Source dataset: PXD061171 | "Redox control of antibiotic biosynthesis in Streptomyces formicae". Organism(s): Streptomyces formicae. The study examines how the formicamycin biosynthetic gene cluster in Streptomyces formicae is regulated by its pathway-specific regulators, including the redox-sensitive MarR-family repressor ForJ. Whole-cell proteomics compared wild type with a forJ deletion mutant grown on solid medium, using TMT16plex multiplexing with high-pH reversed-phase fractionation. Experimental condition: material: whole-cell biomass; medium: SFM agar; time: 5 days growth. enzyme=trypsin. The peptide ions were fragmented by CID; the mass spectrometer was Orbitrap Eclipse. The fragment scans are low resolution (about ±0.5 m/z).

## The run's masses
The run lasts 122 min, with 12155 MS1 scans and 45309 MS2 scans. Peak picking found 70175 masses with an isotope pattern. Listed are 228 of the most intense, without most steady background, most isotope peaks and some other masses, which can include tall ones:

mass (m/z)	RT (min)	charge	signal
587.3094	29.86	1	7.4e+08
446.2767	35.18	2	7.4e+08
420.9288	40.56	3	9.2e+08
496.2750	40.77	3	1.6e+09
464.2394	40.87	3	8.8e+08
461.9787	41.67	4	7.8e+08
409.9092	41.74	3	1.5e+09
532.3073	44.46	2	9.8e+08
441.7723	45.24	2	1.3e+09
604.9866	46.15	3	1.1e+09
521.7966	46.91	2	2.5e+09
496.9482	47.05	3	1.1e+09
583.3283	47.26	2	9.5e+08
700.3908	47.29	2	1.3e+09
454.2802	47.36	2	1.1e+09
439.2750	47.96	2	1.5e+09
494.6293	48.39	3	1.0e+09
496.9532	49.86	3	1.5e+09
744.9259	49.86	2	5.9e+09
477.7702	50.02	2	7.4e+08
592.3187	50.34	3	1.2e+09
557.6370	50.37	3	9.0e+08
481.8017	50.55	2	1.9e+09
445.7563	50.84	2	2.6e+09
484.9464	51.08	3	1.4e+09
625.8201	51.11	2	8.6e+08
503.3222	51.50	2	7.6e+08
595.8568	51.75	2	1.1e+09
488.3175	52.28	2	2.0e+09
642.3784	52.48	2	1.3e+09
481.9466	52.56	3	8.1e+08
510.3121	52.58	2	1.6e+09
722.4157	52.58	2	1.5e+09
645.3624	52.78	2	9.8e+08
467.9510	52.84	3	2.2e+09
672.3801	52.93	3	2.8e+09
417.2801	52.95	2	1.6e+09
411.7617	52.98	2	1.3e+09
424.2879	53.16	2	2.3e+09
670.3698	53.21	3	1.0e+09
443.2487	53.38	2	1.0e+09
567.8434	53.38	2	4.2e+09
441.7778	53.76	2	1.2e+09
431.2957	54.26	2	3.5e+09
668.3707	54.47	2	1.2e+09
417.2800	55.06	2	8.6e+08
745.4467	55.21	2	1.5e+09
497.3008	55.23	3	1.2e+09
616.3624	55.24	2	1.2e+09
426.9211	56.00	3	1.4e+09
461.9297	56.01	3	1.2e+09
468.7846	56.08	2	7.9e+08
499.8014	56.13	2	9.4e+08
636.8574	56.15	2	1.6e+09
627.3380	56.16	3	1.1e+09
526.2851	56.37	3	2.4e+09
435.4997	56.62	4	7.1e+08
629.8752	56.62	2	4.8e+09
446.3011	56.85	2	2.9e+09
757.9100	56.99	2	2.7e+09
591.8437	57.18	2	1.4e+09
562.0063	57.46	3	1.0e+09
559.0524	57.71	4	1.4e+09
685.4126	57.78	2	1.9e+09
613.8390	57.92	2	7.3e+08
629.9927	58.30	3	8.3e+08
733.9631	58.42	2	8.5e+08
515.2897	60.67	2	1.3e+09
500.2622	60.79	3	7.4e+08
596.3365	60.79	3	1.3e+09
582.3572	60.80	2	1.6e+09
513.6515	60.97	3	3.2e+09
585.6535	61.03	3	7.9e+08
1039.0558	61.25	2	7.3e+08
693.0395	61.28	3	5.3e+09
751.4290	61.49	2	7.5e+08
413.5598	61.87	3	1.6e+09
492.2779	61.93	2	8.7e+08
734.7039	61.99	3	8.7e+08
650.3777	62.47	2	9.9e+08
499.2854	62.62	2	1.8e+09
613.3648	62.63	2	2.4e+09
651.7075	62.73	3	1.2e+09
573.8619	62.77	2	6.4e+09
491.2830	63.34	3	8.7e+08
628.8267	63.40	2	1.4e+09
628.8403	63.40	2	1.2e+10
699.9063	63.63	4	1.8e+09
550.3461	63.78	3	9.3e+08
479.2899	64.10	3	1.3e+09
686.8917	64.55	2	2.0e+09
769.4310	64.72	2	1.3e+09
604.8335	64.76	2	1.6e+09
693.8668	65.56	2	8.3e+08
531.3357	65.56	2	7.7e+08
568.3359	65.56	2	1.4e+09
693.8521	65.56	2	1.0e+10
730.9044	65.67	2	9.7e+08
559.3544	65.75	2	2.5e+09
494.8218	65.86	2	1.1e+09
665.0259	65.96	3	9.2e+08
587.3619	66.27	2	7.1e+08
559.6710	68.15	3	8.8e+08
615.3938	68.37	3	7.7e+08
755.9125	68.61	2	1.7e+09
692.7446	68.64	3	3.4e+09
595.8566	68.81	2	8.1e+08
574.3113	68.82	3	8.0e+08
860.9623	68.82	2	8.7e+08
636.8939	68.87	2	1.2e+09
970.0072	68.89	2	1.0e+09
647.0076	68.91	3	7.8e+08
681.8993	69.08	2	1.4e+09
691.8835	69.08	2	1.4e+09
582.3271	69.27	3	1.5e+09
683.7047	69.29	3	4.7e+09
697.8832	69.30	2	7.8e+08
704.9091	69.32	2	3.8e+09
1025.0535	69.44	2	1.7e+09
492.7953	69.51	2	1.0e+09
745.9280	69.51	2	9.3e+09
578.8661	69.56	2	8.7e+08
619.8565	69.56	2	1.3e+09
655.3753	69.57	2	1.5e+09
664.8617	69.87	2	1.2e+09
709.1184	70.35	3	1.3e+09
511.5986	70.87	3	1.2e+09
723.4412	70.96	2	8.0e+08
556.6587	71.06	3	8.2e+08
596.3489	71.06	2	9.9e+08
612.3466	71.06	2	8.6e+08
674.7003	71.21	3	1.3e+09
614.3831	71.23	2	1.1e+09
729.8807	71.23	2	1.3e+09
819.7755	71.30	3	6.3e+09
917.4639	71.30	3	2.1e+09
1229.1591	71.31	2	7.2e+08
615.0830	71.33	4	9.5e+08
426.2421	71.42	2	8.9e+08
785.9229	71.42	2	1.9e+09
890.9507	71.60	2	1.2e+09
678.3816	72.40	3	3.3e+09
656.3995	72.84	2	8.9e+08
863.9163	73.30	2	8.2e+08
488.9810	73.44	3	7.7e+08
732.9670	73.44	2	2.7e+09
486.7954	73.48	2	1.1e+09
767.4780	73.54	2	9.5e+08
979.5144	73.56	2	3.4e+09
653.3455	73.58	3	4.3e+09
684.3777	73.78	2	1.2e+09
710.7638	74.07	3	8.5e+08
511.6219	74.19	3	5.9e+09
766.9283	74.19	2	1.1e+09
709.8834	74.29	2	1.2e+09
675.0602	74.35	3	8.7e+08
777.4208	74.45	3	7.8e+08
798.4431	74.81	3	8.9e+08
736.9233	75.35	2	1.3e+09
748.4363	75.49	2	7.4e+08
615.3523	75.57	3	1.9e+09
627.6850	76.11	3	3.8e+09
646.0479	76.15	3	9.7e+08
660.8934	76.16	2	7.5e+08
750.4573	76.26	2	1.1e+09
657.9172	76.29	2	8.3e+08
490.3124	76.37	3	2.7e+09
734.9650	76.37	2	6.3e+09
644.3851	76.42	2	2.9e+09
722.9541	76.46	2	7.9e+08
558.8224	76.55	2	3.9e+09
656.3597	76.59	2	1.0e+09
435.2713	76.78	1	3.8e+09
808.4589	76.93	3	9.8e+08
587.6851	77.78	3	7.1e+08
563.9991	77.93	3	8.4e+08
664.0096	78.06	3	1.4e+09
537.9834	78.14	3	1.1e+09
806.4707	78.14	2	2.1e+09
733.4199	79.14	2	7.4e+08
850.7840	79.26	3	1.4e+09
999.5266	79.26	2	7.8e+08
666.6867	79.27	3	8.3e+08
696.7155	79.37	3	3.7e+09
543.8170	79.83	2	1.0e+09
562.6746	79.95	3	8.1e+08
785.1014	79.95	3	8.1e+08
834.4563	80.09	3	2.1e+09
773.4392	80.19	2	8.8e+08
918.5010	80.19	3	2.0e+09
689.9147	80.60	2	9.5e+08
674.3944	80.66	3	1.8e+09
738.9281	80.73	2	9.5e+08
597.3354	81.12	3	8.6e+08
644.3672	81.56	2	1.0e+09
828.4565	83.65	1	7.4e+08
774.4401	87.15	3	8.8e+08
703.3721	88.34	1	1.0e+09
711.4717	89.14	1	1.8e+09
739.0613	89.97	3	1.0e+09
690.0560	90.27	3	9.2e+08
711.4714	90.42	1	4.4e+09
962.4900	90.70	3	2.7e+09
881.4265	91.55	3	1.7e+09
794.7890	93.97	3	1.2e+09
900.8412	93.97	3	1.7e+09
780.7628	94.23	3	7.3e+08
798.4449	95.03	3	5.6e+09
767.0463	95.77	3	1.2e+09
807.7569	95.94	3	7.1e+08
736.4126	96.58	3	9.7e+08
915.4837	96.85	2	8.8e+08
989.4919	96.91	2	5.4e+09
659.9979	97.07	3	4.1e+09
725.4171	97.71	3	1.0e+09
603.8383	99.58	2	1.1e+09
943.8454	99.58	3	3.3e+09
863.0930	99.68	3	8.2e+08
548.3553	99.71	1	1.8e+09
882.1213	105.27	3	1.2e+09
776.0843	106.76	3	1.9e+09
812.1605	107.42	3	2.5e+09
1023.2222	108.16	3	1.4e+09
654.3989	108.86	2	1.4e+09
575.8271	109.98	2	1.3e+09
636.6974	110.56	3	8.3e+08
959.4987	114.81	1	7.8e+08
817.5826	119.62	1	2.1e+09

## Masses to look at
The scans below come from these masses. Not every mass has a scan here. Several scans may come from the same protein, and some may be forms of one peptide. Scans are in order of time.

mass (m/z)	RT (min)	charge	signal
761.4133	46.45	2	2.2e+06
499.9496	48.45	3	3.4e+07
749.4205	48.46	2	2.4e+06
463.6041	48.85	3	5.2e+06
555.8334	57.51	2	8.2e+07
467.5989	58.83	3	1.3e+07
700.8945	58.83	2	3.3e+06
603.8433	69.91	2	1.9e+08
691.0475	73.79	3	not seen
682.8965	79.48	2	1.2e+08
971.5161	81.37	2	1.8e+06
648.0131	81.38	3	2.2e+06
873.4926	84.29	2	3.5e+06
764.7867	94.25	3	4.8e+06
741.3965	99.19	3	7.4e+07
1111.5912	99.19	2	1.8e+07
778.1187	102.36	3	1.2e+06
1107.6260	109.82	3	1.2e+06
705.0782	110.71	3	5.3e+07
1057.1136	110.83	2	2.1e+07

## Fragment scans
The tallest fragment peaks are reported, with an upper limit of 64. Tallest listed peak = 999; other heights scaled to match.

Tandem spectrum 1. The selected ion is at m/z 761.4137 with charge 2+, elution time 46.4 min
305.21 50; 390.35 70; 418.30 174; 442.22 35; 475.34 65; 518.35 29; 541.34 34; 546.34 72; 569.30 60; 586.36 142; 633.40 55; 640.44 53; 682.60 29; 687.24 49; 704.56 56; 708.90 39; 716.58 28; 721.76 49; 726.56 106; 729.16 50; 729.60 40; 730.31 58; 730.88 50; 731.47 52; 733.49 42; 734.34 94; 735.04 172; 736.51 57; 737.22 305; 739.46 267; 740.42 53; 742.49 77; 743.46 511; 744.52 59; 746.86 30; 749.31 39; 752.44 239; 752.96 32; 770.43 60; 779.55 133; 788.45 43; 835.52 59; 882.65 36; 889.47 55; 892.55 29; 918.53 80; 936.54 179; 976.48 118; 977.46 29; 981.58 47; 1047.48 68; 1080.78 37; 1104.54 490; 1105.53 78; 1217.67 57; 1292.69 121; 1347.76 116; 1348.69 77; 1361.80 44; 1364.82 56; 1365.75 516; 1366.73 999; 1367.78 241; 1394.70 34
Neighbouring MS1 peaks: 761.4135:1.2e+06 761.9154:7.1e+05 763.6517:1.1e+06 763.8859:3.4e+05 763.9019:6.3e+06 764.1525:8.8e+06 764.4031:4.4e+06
Sequence: (tmtpro)-LGASTTTPGGAER (0.99)
Fragment annotation: 390.35 (a1), 418.30 (b1), 475.34 (b2), 518.35 (a3), 546.34 (b3), 569.30 (y6-NH3), 586.36 (y6), 633.40 (b4), 716.58 (b5-H2O), 734.34 (b5), 752.44 (parent-H2O(2+)), 770.43 (y8-H2O), 788.45 (y8), 835.52 (b6), 889.47 (y9), 918.53 (b7-H2O), 936.54 (b7), 976.48 (y10), 977.46 (y10 isotope), 1047.48 (y11), 1104.54 (y12), 1105.53 (y12 isotope), 1347.76 (b12), 1348.69 (b12 isotope)

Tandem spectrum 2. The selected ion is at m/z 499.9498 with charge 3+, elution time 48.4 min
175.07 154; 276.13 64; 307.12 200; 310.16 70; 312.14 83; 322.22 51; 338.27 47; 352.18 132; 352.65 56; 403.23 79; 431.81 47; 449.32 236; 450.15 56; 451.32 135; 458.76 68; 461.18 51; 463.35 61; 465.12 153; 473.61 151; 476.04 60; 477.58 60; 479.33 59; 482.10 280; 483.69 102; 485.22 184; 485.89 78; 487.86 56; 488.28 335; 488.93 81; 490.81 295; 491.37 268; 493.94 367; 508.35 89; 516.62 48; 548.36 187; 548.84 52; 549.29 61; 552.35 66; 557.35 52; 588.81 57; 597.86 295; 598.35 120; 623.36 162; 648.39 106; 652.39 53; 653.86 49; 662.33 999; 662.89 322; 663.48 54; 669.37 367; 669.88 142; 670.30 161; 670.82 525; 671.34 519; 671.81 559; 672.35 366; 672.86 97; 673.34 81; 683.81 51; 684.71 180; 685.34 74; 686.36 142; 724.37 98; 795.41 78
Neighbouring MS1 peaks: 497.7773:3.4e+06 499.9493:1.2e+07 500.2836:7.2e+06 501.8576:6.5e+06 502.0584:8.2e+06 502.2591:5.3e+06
Sequence: (tmtpro)-RLEATGYVER (0.99)
Fragment annotation: 175.07 (y1), 312.14 (y5(2+)), 352.18 (b3(2+)), 403.23 (y3), 461.18 (b1), 493.94 (parent-H2O(3+)), 548.36 (b7(2+) or y4-H2O), 557.35 (b2-NH3), 597.86 (b8(2+)), 623.36 (y5), 662.33 (b9(2+)), 685.34 (b3-H2O), 686.36 (b3-NH3), 724.37 (y6), 795.41 (y7)

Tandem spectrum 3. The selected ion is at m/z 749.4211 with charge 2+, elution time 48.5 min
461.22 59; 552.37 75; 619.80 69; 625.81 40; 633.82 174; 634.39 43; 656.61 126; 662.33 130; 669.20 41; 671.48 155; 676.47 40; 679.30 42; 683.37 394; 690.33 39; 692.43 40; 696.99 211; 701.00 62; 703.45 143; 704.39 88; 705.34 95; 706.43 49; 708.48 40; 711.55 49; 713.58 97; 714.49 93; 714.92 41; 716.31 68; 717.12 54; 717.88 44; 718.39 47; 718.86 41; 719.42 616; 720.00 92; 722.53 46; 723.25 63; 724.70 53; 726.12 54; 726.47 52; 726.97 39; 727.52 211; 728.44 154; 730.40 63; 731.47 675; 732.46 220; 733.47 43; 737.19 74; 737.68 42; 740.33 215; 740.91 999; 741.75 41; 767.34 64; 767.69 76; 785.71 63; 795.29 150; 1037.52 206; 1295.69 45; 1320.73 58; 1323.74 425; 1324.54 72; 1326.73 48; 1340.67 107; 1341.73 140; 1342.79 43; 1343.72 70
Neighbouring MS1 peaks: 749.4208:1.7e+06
Same neutral mass as scan 2, in a different charge state and at about the same time. Recurring here: scan 2's b1, b9(2+) and y7.
Sequence: (tmtpro)-RLEATGYVER (0.90)
Fragment annotation: 461.22 (b1), 662.33 (b9(2+)), 703.45 (b3), 740.33 (parent-H2O(2+)), 795.29 (y7), 1037.52 (y9), 1295.69 (a9), 1323.74 (b9), 1324.54 (b9 isotope)

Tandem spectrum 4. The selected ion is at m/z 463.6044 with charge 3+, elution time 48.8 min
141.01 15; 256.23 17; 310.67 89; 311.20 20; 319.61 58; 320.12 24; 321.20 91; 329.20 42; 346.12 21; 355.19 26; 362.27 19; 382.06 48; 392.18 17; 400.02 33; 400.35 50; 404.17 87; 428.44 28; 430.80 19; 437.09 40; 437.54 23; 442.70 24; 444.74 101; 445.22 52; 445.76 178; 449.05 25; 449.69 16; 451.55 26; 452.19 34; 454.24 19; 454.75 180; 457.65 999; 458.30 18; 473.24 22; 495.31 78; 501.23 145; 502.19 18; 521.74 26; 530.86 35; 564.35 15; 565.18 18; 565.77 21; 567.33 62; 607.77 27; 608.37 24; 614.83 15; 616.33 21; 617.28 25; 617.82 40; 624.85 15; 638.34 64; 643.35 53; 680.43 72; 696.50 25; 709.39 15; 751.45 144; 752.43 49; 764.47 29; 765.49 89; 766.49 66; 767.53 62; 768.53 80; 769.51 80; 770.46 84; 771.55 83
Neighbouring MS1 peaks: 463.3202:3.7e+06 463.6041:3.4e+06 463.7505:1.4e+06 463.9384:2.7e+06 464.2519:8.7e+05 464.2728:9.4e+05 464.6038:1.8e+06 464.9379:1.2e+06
Sequence: (tmtpro)-VYIAHTAPGR (0.99)
Fragment annotation: 310.67 (y6-H2O(2+)), 319.61 (y6(2+)), 329.20 (y3), 355.19 (y7(2+)), 400.35 (y4), 404.17 (b1), 444.74 (b5(2+)), 457.65 (parent-H2O(3+)), 495.31 (b6(2+)), 501.23 (y5), 502.19 (y5 isotope), 530.86 (b7(2+)), 567.33 (b2), 638.34 (y6), 680.43 (b3), 709.39 (y7), 751.45 (b4), 752.43 (b4 isotope)

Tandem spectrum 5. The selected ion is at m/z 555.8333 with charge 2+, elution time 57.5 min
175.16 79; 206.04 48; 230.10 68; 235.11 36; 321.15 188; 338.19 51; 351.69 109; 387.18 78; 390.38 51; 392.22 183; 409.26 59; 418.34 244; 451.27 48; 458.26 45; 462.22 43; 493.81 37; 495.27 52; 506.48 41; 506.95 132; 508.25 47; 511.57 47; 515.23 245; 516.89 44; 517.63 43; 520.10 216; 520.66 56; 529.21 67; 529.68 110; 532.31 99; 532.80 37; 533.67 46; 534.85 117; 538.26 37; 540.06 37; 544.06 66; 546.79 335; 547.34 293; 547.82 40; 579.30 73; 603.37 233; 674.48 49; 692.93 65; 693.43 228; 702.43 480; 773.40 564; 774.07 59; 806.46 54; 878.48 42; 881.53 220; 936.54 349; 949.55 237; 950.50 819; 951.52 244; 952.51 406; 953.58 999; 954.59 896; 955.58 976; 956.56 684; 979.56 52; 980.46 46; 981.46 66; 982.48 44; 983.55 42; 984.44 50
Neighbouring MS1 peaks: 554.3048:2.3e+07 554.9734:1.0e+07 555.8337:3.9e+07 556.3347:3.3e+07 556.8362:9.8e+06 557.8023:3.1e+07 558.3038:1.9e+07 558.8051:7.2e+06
Sequence: (tmtpro)-LNAVAYR (0.99)
Fragment annotation: 175.16 (y1), 321.15 (y2-NH3), 338.19 (y2), 390.38 (a1), 392.22 (y3-NH3), 409.26 (y3), 418.34 (b1), 508.25 (y4), 515.23 (b2-NH3), 532.31 (b2), 546.79 (parent-H2O(2+)), 579.30 (y5), 603.37 (b3), 674.48 (a4), 693.43 (y6), 702.43 (b4), 773.40 (b5), 936.54 (b6)

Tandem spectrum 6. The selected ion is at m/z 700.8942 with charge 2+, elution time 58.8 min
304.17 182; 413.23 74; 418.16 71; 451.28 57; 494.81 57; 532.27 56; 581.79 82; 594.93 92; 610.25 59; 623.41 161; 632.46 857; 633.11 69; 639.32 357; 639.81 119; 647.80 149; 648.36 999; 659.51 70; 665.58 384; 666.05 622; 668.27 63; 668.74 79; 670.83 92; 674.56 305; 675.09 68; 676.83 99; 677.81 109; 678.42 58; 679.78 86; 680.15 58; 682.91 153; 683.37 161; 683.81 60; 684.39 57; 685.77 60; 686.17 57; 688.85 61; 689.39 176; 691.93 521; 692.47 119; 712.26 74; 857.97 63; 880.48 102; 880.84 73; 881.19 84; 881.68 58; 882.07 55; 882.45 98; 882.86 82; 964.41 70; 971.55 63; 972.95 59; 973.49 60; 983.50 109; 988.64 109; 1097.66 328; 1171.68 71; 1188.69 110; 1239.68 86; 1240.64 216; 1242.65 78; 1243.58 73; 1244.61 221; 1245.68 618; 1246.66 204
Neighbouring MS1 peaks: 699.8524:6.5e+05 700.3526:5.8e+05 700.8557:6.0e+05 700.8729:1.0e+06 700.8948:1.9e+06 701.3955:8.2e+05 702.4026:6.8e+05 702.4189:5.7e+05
Sequence: (tmtpro)-LRDGIESLGH (0.95)
Fragment annotation: 413.23 (y4), 418.16 (b1), 494.81 (b6(2+)), 594.93 (b8(2+)), 623.41 (b9(2+)), 689.39 (b3), 691.93 (parent-H2O(2+)), 712.26 (y7), 971.55 (b6-NH3), 983.50 (y9), 988.64 (b6), 1171.68 (b8-NH3), 1188.69 (b8), 1245.68 (b9), 1246.66 (b9 isotope)

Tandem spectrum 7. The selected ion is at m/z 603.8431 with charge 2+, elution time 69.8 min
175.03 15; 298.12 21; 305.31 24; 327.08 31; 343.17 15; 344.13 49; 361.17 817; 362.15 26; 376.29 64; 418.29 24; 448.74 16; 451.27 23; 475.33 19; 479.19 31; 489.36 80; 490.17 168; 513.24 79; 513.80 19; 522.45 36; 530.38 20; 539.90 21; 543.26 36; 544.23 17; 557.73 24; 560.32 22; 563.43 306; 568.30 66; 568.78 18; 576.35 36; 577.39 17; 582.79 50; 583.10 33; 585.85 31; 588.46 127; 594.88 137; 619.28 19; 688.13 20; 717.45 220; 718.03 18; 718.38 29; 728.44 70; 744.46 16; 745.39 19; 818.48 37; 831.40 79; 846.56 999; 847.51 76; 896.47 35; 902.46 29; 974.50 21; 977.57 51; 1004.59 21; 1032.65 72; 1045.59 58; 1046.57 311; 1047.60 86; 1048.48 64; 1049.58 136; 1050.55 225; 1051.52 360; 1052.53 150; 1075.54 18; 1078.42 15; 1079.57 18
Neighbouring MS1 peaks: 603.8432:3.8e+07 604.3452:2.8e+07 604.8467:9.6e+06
Sequence: (tmtpro)-ALVEEWR (0.99)
Fragment annotation: 344.13 (y2-NH3), 361.17 (y2), 362.15 (y2 isotope), 376.29 (b1), 489.36 (b2), 490.17 (y3), 588.46 (b3), 594.88 (parent-H2O(2+)), 717.45 (b4), 818.48 (a5), 831.40 (y6), 846.56 (b5), 847.51 (b5 isotope), 1004.59 (a6), 1032.65 (b6)

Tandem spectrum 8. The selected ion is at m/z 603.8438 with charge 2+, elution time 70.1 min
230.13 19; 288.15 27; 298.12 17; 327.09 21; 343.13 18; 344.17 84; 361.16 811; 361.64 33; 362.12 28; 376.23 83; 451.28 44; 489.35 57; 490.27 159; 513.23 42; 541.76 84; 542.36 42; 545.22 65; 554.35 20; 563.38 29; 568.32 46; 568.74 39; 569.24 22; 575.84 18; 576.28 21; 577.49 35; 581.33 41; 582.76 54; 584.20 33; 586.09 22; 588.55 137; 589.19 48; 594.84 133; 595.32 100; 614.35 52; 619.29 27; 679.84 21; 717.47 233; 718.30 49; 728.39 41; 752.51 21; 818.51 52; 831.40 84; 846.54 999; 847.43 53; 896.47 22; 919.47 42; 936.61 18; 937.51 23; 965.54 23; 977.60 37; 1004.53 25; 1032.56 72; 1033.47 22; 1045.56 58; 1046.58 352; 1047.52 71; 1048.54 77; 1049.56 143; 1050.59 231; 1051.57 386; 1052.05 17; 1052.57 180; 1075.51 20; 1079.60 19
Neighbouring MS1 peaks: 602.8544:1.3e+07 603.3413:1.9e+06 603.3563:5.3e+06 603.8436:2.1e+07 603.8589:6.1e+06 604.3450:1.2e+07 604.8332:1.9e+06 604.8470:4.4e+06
Same precursor as scan 7 and at about the same time. The peaks in common include that scan's b2, b3, b4, b5, b6, y2, y3 and y6.
Sequence: (tmtpro)-ALVEEWR (0.99)
Fragment annotation: 344.17 (y2-NH3), 361.16 (y2), 376.23 (b1), 489.35 (b2), 490.27 (y3), 588.55 (b3), 594.84 (parent-H2O(2+)), 619.29 (y4), 717.47 (b4), 818.51 (a5), 831.40 (y6), 846.54 (b5), 847.43 (b5 isotope), 1032.56 (b6), 1033.47 (b6 isotope)

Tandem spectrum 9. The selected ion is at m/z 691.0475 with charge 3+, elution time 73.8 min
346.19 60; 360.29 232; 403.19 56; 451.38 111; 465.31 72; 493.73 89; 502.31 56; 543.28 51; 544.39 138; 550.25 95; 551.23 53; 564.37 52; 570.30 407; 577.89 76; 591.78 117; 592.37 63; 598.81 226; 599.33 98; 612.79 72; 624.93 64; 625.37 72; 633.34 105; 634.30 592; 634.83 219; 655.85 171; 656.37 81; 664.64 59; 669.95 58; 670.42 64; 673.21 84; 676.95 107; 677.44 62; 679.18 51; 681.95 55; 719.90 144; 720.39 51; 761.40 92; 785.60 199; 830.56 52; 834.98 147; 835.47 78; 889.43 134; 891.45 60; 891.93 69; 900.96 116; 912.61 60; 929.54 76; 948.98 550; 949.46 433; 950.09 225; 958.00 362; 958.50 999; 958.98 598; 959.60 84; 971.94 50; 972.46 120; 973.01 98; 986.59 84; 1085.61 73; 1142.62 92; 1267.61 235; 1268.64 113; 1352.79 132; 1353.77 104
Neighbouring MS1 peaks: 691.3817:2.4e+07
Sequence: (tmtpro)-REEPLGPVQQMVLDR (0.99)
Fragment annotation: 360.29 (b3(2+)), 403.19 (y3), 465.31 (b5(2+)), 493.73 (b6(2+)), 502.31 (y4), 543.28 (y9(2+)), 591.78 (b8(2+)), 633.34 (y5), 655.85 (b9(2+)), 676.95 (y12(2+)), 719.90 (b10(2+)), 761.40 (y6), 785.60 (b11(2+)), 834.98 (b12(2+)), 889.43 (y7), 891.45 (b13(2+)), 912.61 (b5-NH3), 929.54 (b5), 948.98 (b14(2+)), 986.59 (b6), 1085.61 (y9), 1142.62 (y10), 1352.79 (y12), 1353.77 (y12 isotope)

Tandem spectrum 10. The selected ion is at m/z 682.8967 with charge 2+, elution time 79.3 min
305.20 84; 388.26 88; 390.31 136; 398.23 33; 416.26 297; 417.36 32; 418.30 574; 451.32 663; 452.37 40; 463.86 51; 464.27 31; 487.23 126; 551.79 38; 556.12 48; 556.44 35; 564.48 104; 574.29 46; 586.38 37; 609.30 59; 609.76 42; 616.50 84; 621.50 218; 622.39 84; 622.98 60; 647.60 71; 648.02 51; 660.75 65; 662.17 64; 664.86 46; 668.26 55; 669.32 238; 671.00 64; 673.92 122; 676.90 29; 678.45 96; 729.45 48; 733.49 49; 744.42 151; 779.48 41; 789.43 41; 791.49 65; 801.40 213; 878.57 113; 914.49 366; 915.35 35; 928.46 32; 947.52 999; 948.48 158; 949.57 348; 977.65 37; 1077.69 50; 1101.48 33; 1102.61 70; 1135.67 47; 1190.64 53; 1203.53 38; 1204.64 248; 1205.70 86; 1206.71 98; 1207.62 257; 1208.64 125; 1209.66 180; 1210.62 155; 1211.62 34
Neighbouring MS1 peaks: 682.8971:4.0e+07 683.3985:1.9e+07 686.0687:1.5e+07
Sequence: (tmtpro)-LPAFTDQLR (0.95)
Fragment annotation: 390.31 (a1 or y6(2+)), 398.23 (y3-H2O), 416.26 (y3), 417.36 (y3 isotope), 418.30 (b1), 487.23 (a2), 586.38 (b3), 673.92 (parent-H2O(2+)), 733.49 (b4), 779.48 (y6), 947.52 (y8), 948.48 (y8 isotope), 949.57 (b6), 1077.69 (b7), 1190.64 (b8)

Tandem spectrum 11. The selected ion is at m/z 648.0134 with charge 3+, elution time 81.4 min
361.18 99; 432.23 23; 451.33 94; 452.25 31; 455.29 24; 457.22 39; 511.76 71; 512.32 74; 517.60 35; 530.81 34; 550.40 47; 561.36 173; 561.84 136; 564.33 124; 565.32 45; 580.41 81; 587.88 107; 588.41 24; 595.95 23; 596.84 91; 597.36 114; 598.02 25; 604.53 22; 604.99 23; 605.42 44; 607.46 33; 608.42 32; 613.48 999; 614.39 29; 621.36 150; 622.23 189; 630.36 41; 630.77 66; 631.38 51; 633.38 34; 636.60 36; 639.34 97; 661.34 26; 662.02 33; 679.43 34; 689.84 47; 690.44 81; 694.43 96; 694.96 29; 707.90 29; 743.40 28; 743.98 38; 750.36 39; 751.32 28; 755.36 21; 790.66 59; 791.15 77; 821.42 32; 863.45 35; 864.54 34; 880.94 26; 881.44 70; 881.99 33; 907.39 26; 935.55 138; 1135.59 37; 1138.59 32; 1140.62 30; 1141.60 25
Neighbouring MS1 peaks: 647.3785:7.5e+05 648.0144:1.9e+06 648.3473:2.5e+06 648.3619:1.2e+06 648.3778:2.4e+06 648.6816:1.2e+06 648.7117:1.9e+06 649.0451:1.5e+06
Sequence: (tmtpro)-FQESILVAEGPERY (0.90)
Fragment annotation: 561.36 (b7(2+)), 564.33 (y4), 565.32 (y4 isotope), 580.41 (b2), 587.88 (b8-H2O(2+)), 596.84 (b8(2+)), 621.36 (y5), 750.36 (y6), 821.42 (y7)

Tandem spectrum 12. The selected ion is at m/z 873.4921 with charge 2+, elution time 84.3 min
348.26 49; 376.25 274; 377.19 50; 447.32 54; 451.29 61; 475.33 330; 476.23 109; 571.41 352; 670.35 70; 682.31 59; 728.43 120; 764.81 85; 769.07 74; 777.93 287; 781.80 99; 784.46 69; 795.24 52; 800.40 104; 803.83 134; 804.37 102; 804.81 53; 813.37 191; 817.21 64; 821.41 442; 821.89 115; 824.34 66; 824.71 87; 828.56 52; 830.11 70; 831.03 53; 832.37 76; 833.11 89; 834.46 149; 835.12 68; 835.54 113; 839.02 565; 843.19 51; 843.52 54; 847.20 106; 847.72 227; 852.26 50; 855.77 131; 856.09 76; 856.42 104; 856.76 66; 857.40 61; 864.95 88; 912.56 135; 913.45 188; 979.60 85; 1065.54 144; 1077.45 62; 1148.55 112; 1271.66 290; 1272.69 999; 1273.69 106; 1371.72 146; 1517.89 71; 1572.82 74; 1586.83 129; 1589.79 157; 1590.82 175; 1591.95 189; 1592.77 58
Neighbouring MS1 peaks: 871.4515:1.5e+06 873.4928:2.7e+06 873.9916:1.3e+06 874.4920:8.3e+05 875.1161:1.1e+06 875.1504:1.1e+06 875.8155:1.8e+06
Sequence: (tmtpro)-AVPFDEIAPVVER (0.30)
Fragment annotation: 348.26 (a1), 376.25 (b1), 377.19 (b1 isotope), 447.32 (a2), 475.33 (b2), 476.23 (b2 isotope), 670.35 (y6), 834.46 (b5), 912.56 (y8), 1271.66 (y11)

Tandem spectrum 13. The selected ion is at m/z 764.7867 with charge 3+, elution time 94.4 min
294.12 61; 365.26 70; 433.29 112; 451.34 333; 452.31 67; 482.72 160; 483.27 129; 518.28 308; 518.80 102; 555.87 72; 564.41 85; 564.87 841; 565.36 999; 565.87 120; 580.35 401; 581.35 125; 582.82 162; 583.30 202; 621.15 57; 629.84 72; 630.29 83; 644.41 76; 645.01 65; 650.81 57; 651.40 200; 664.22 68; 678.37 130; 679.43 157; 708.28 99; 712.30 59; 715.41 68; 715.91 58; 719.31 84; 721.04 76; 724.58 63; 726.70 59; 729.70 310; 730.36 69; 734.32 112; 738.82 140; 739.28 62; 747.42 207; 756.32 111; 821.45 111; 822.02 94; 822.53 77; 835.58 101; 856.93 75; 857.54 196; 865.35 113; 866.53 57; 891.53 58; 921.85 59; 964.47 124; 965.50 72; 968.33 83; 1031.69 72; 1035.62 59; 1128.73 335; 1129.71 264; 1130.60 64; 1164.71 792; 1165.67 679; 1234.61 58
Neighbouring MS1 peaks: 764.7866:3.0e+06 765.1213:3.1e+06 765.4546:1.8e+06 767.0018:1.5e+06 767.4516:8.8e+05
Sequence: (tmtpro)-VSNLFVAEPPVALAEK(tmtpro) (0.99)
Fragment annotation: 433.29 (y1-H2O or b5(2+)), 451.34 (y1), 452.31 (y1 isotope), 518.28 (b7(2+)), 555.87 (y8-H2O(2+)), 564.87 (y8(2+)), 580.35 (y2), 581.35 (y2 isotope), 583.30 (b8(2+)), 629.84 (y9(2+)), 651.40 (y3), 729.70 (b11(2+)), 747.42 (y4-NH3), 821.45 (b13(2+)), 835.58 (y5), 856.93 (b14(2+)), 964.47 (b6), 965.50 (b6 isotope), 1031.69 (y7), 1035.62 (b7), 1128.73 (y8), 1129.71 (y8 isotope), 1164.71 (b8), 1165.67 (b8 isotope)

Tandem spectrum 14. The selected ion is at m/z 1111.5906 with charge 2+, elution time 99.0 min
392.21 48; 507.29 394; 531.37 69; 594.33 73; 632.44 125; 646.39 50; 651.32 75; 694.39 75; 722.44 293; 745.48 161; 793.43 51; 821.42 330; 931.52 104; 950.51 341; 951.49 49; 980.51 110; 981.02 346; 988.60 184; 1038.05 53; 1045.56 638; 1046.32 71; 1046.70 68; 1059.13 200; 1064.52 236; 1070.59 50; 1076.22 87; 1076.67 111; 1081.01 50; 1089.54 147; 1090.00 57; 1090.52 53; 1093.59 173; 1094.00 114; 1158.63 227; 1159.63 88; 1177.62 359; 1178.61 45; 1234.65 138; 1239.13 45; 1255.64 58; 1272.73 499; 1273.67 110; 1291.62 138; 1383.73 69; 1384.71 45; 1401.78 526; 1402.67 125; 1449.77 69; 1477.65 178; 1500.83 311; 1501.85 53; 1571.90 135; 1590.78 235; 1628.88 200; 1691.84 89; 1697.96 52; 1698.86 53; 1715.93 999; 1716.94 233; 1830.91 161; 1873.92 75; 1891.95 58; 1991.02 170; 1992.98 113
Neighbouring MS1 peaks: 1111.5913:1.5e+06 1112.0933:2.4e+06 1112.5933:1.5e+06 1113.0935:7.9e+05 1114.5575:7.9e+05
Sequence: (tmtpro)-SDSGAVENLGGWLTTVVGR (0.99)
Fragment annotation: 392.21 (b1), 507.29 (b2), 531.37 (y5), 594.33 (b3), 632.44 (y6), 651.32 (b4), 694.39 (a5), 722.44 (b5), 745.48 (y7), 793.43 (a6), 821.42 (b6), 931.52 (y8), 950.51 (b7), 951.49 (b7 isotope), 988.60 (y9), 1045.56 (y10), 1064.52 (b8), 1158.63 (y11), 1177.62 (b9), 1178.61 (b9 isotope), 1234.65 (b10), 1255.64 (y12-NH3), 1272.73 (y12), 1291.62 (b11), 1383.73 (y13-H2O), 1401.78 (y13), 1402.67 (y13 isotope), 1449.77 (a12), 1477.65 (b12), 1500.83 (y14), 1501.85 (y14 isotope), 1571.90 (y15), 1590.78 (b13), 1628.88 (y16), 1691.84 (b14), 1697.96 (y17-H2O), 1715.93 (y17), 1716.94 (y17 isotope), 1830.91 (y18), 1873.92 (b16-H2O), 1891.95 (b16), 1991.02 (b17)

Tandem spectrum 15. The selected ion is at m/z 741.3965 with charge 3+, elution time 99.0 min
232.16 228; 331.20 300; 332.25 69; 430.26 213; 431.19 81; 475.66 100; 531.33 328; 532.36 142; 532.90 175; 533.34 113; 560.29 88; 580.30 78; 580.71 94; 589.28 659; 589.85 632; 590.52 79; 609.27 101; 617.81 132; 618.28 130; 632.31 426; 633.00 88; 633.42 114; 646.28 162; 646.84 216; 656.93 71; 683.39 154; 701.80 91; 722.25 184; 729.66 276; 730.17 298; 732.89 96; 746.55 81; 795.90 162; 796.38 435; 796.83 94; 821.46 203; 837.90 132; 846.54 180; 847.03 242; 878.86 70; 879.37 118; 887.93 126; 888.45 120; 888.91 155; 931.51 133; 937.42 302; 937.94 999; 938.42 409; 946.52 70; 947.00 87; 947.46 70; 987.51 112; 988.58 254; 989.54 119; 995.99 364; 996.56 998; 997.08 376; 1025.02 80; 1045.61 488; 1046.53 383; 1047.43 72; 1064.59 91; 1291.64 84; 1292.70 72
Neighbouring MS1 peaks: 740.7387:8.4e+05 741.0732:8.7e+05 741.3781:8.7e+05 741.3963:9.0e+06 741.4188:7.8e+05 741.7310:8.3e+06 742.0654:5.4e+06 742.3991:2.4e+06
The same neutral mass as scan 14, at another charge and at about the same time. Shared peaks include that scan's b6, b8, b11, y5, y6, y8, y9 and y10.
Sequence: (tmtpro)-SDSGAVENLGGWLTTVVGR (0.99)
Fragment annotation: 232.16 (y2), 331.20 (y3), 430.26 (y4), 431.19 (y4 isotope), 531.33 (y5), 532.36 (y5 isotope), 532.90 (b8(2+)), 589.28 (b9(2+)), 617.81 (b10(2+)), 632.31 (y6), 646.28 (b11(2+)), 701.80 (y13(2+)), 722.25 (b5), 796.38 (b13(2+)), 821.46 (b6), 846.54 (b14(2+)), 887.93 (b15-H2O(2+)), 931.51 (y8), 937.42 (b16-H2O(2+)), 946.52 (b16(2+)), 988.58 (y9), 989.54 (y9 isotope), 995.99 (b17(2+)), 1025.02 (b18(2+)), 1045.61 (y10), 1046.53 (y10 isotope), 1064.59 (b8), 1291.64 (b11), 1292.70 (b11 isotope)

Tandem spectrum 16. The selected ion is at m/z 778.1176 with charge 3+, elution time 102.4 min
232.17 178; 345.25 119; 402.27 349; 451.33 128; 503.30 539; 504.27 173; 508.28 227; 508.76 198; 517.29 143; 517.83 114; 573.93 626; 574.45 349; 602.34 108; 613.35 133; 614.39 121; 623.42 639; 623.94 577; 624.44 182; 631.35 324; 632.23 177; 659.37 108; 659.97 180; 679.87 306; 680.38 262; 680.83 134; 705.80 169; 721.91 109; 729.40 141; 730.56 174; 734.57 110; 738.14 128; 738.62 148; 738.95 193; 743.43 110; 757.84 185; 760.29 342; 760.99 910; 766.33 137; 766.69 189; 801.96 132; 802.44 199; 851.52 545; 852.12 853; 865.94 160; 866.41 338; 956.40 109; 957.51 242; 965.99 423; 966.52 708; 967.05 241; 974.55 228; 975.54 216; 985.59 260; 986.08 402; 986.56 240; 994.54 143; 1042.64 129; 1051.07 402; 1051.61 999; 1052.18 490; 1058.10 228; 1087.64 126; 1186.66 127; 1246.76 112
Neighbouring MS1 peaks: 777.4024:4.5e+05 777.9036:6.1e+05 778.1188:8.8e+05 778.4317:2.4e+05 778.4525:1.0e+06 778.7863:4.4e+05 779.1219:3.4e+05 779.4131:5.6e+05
Sequence: (tmtpro)-ITAATGTLLVLDEVQTGIGR (0.90)
Fragment annotation: 232.17 (y2), 345.25 (y3), 402.27 (y4), 503.30 (y5), 504.27 (y5 isotope), 613.35 (y6-H2O), 623.42 (b10(2+)), 631.35 (y6), 632.23 (y6 isotope), 679.87 (b11(2+)), 730.56 (y7), 757.84 (y14(2+)), 801.96 (b13(2+)), 851.52 (b14(2+)), 956.40 (y9-H2O), 966.52 (b16(2+)), 974.55 (y9), 985.59 (b17-H2O(2+)), 994.54 (b17(2+)), 1051.61 (b18(2+)), 1087.64 (y10), 1186.66 (y11)

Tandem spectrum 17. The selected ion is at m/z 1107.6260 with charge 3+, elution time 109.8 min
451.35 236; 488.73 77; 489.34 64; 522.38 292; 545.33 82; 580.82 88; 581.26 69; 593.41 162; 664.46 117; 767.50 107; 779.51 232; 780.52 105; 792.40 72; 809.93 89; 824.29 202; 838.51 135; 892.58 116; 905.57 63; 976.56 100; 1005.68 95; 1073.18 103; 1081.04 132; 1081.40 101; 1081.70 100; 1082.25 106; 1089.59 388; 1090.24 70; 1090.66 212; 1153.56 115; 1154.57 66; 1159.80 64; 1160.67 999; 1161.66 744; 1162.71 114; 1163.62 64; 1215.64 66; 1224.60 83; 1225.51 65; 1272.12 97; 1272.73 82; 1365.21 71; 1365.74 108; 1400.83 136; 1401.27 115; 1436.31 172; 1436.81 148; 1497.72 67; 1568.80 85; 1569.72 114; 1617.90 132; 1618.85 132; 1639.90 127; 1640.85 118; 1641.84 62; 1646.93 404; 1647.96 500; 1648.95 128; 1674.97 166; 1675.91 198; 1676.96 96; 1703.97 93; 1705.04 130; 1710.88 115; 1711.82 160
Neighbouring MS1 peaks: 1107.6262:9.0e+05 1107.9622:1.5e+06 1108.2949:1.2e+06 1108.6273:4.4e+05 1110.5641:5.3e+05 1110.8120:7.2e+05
Sequence: (tmtpro)-GSGSAQLALAPYLIGPELDSALLDAAAK(tmtpro) (0.99)
Fragment annotation: 451.35 (y1), 488.73 (b8(2+)), 522.38 (y2), 545.33 (b9(2+)), 580.82 (b10(2+)), 593.41 (y3), 664.46 (y4), 767.50 (b13(2+)), 779.51 (y5), 780.52 (y5 isotope), 792.40 (b6), 824.29 (b14(2+)), 892.58 (y6), 905.57 (b7), 976.56 (b8), 1005.68 (y7), 1081.04 (y18(2+)), 1089.59 (b9), 1160.67 (b10), 1161.66 (b10 isotope), 1215.64 (b22(2+)), 1272.12 (b23(2+)), 1436.81 (y26(2+)), 1617.90 (y13), 1618.85 (y13 isotope), 1646.93 (b14), 1647.96 (b14 isotope), 1674.97 (y14), 1703.97 (b15)

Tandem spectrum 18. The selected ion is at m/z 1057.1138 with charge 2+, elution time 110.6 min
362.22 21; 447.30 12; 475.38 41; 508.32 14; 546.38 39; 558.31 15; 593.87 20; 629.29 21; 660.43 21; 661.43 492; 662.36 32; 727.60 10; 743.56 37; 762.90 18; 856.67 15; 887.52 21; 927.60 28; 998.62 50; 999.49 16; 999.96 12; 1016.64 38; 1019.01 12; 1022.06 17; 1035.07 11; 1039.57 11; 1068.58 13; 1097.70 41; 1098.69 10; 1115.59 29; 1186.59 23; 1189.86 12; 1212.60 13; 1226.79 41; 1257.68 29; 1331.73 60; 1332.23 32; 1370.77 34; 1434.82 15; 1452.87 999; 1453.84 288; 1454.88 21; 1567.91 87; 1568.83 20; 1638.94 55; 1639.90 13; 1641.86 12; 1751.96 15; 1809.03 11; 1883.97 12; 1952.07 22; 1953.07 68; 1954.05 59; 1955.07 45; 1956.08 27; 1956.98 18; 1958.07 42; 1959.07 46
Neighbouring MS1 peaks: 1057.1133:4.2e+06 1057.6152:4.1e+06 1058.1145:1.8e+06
Sequence: (tmtpro)-GLADPEEVAAITAVLLAR (0.99)
Fragment annotation: 362.22 (b1), 447.30 (a2), 475.38 (b2), 546.38 (b3), 661.43 (b4), 662.36 (b4 isotope), 743.56 (y7), 856.67 (y8), 887.52 (b6), 927.60 (y9), 1016.64 (b7), 1115.59 (b8), 1186.59 (b9), 1226.79 (y12), 1257.68 (b10), 1370.77 (b11), 1434.82 (y14-H2O), 1452.87 (y14), 1567.91 (y15), 1568.83 (y15 isotope), 1638.94 (y16), 1639.90 (y16 isotope)

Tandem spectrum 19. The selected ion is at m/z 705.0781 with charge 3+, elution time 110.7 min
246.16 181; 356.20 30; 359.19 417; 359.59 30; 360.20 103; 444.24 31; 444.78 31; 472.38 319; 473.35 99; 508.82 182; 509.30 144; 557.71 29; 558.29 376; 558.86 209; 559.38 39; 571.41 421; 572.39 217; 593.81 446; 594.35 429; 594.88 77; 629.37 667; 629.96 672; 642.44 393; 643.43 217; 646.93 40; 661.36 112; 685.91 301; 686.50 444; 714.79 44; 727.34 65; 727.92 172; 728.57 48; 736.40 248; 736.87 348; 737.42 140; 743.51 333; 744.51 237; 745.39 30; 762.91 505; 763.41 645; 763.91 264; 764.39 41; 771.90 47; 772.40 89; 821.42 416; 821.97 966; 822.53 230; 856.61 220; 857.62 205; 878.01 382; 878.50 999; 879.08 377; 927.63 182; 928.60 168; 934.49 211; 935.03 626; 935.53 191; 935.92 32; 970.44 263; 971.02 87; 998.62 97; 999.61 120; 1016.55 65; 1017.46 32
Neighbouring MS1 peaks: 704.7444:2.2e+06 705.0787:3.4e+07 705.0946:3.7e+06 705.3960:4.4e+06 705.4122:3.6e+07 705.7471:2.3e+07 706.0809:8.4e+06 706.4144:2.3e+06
The same neutral mass as scan 18, in a different charge state and at about the same time. Shared peaks include that scan's b4, b7, y7, y8 and y9.
Sequence: (tmtpro)-GLADPEEVAAITAVLLAR (0.90)
Fragment annotation: 246.16 (y2), 359.19 (y3), 444.24 (b6(2+)), 472.38 (y4), 473.35 (y4 isotope), 508.82 (b7(2+)), 571.41 (y5), 593.81 (b9(2+)), 629.37 (b10(2+)), 642.44 (y6), 661.36 (b4), 685.91 (b11(2+)), 736.87 (b12(2+)), 743.51 (y7), 762.91 (b13-H2O(2+)), 772.40 (b13(2+)), 821.42 (b14(2+)), 856.61 (y8), 878.01 (b15(2+)), 927.63 (y9), 935.03 (b16(2+)), 970.44 (b17(2+)), 998.62 (y10), 1016.55 (b7), 1017.46 (b7 isotope)

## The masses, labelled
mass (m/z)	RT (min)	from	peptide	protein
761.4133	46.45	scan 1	(tmtpro)-LGASTTTPGGAER	Oxidoreductase (A0A291QJS7)
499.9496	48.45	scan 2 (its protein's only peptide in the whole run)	(tmtpro)-RLEATGYVER	Organic hydroperoxide resistance transcriptional regulator (A0A291QHU8) (rests on one peptide)
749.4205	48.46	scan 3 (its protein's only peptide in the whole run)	(tmtpro)-RLEATGYVER	Organic hydroperoxide resistance transcriptional regulator (A0A291QHU8) (rests on one peptide)
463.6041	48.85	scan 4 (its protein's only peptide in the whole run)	(tmtpro)-VYIAHTAPGR	Sucraseferredoxin family protein (A0A291QHA1) (rests on one peptide)
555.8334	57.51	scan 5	(tmtpro)-LNAVAYR	Putative RNA polymerase sigma factor (A0A291QFS2)
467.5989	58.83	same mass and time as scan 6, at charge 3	(tmtpro)-LRDGIESLGH	argD
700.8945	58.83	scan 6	(tmtpro)-LRDGIESLGH	argD
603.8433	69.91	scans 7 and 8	(tmtpro)-ALVEEWR	Polyketide cyclase/dehydrase (A0A291Q2N0)
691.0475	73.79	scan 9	(tmtpro)-REEPLGPVQQMVLDR	Oxidoreductase (A0A291QJS7)
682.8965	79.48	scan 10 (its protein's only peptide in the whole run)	(tmtpro)-LPAFTDQLR	Histone acetyltransferase HPA2-related acetyltransferase (A0A291QBP0) (rests on one peptide)
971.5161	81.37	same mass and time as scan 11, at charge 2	(tmtpro)-FQESILVAEGPERY	Polyketide cyclase/dehydrase (A0A291Q2N0)
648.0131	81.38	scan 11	(tmtpro)-FQESILVAEGPERY	Polyketide cyclase/dehydrase (A0A291Q2N0)
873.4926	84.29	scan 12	(tmtpro)-AVPFDEIAPVVER (only a guess)	Putative RNA polymerase sigma factor (A0A291QFS2), if the peptide is right
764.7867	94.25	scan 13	(tmtpro)-VSNLFVAEPPVALAEK(tmtpro)	argD
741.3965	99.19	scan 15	(tmtpro)-SDSGAVENLGGWLTTVVGR	Putative RNA polymerase sigma factor (A0A291QFS2)
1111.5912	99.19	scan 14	(tmtpro)-SDSGAVENLGGWLTTVVGR	Putative RNA polymerase sigma factor (A0A291QFS2)
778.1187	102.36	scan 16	(tmtpro)-ITAATGTLLVLDEVQTGIGR	argD
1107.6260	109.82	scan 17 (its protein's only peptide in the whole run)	(tmtpro)-GSGSAQLALAPYLIGPELDSALLDAAAK(tmtpro)	Putative secreted protein (A0A291Q3B4) (rests on one peptide)
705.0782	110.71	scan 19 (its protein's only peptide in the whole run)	(tmtpro)-GLADPEEVAAITAVLLAR	Acyl-CoA carboxylase subunit epsilon (A0A291QGA8) (rests on one peptide)
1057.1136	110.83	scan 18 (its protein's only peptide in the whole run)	(tmtpro)-GLADPEEVAAITAVLLAR	Acyl-CoA carboxylase subunit epsilon (A0A291QGA8) (rests on one peptide)

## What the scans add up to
- Scans 1 and 9: 2 peptides of Oxidoreductase (KY5_6677, A0A291QJS7). These scans cover residues 188-200 and 230-244 of its 315 residues.
- Scans 5, 14 and 15: 2 peptides of Putative RNA polymerase sigma factor (KY5_5390, A0A291QFS2). These scans cover residues 23-29 and 51-69 of its 304 residues. Scan 12 may belong here too.
- Scans 6, 13 and 16: 3 peptides of Acetylornithine aminotransferase (argD, A0A291Q3S8). These scans cover residues 74-89, 206-225 and 310-319 of its 397 residues.
- Scans 7, 8 and 11: 2 peptides of Polyketide cyclase/dehydrase (KY5_0844, A0A291Q2N0). These scans cover residues 73-86 and 100-106 of its 159 residues.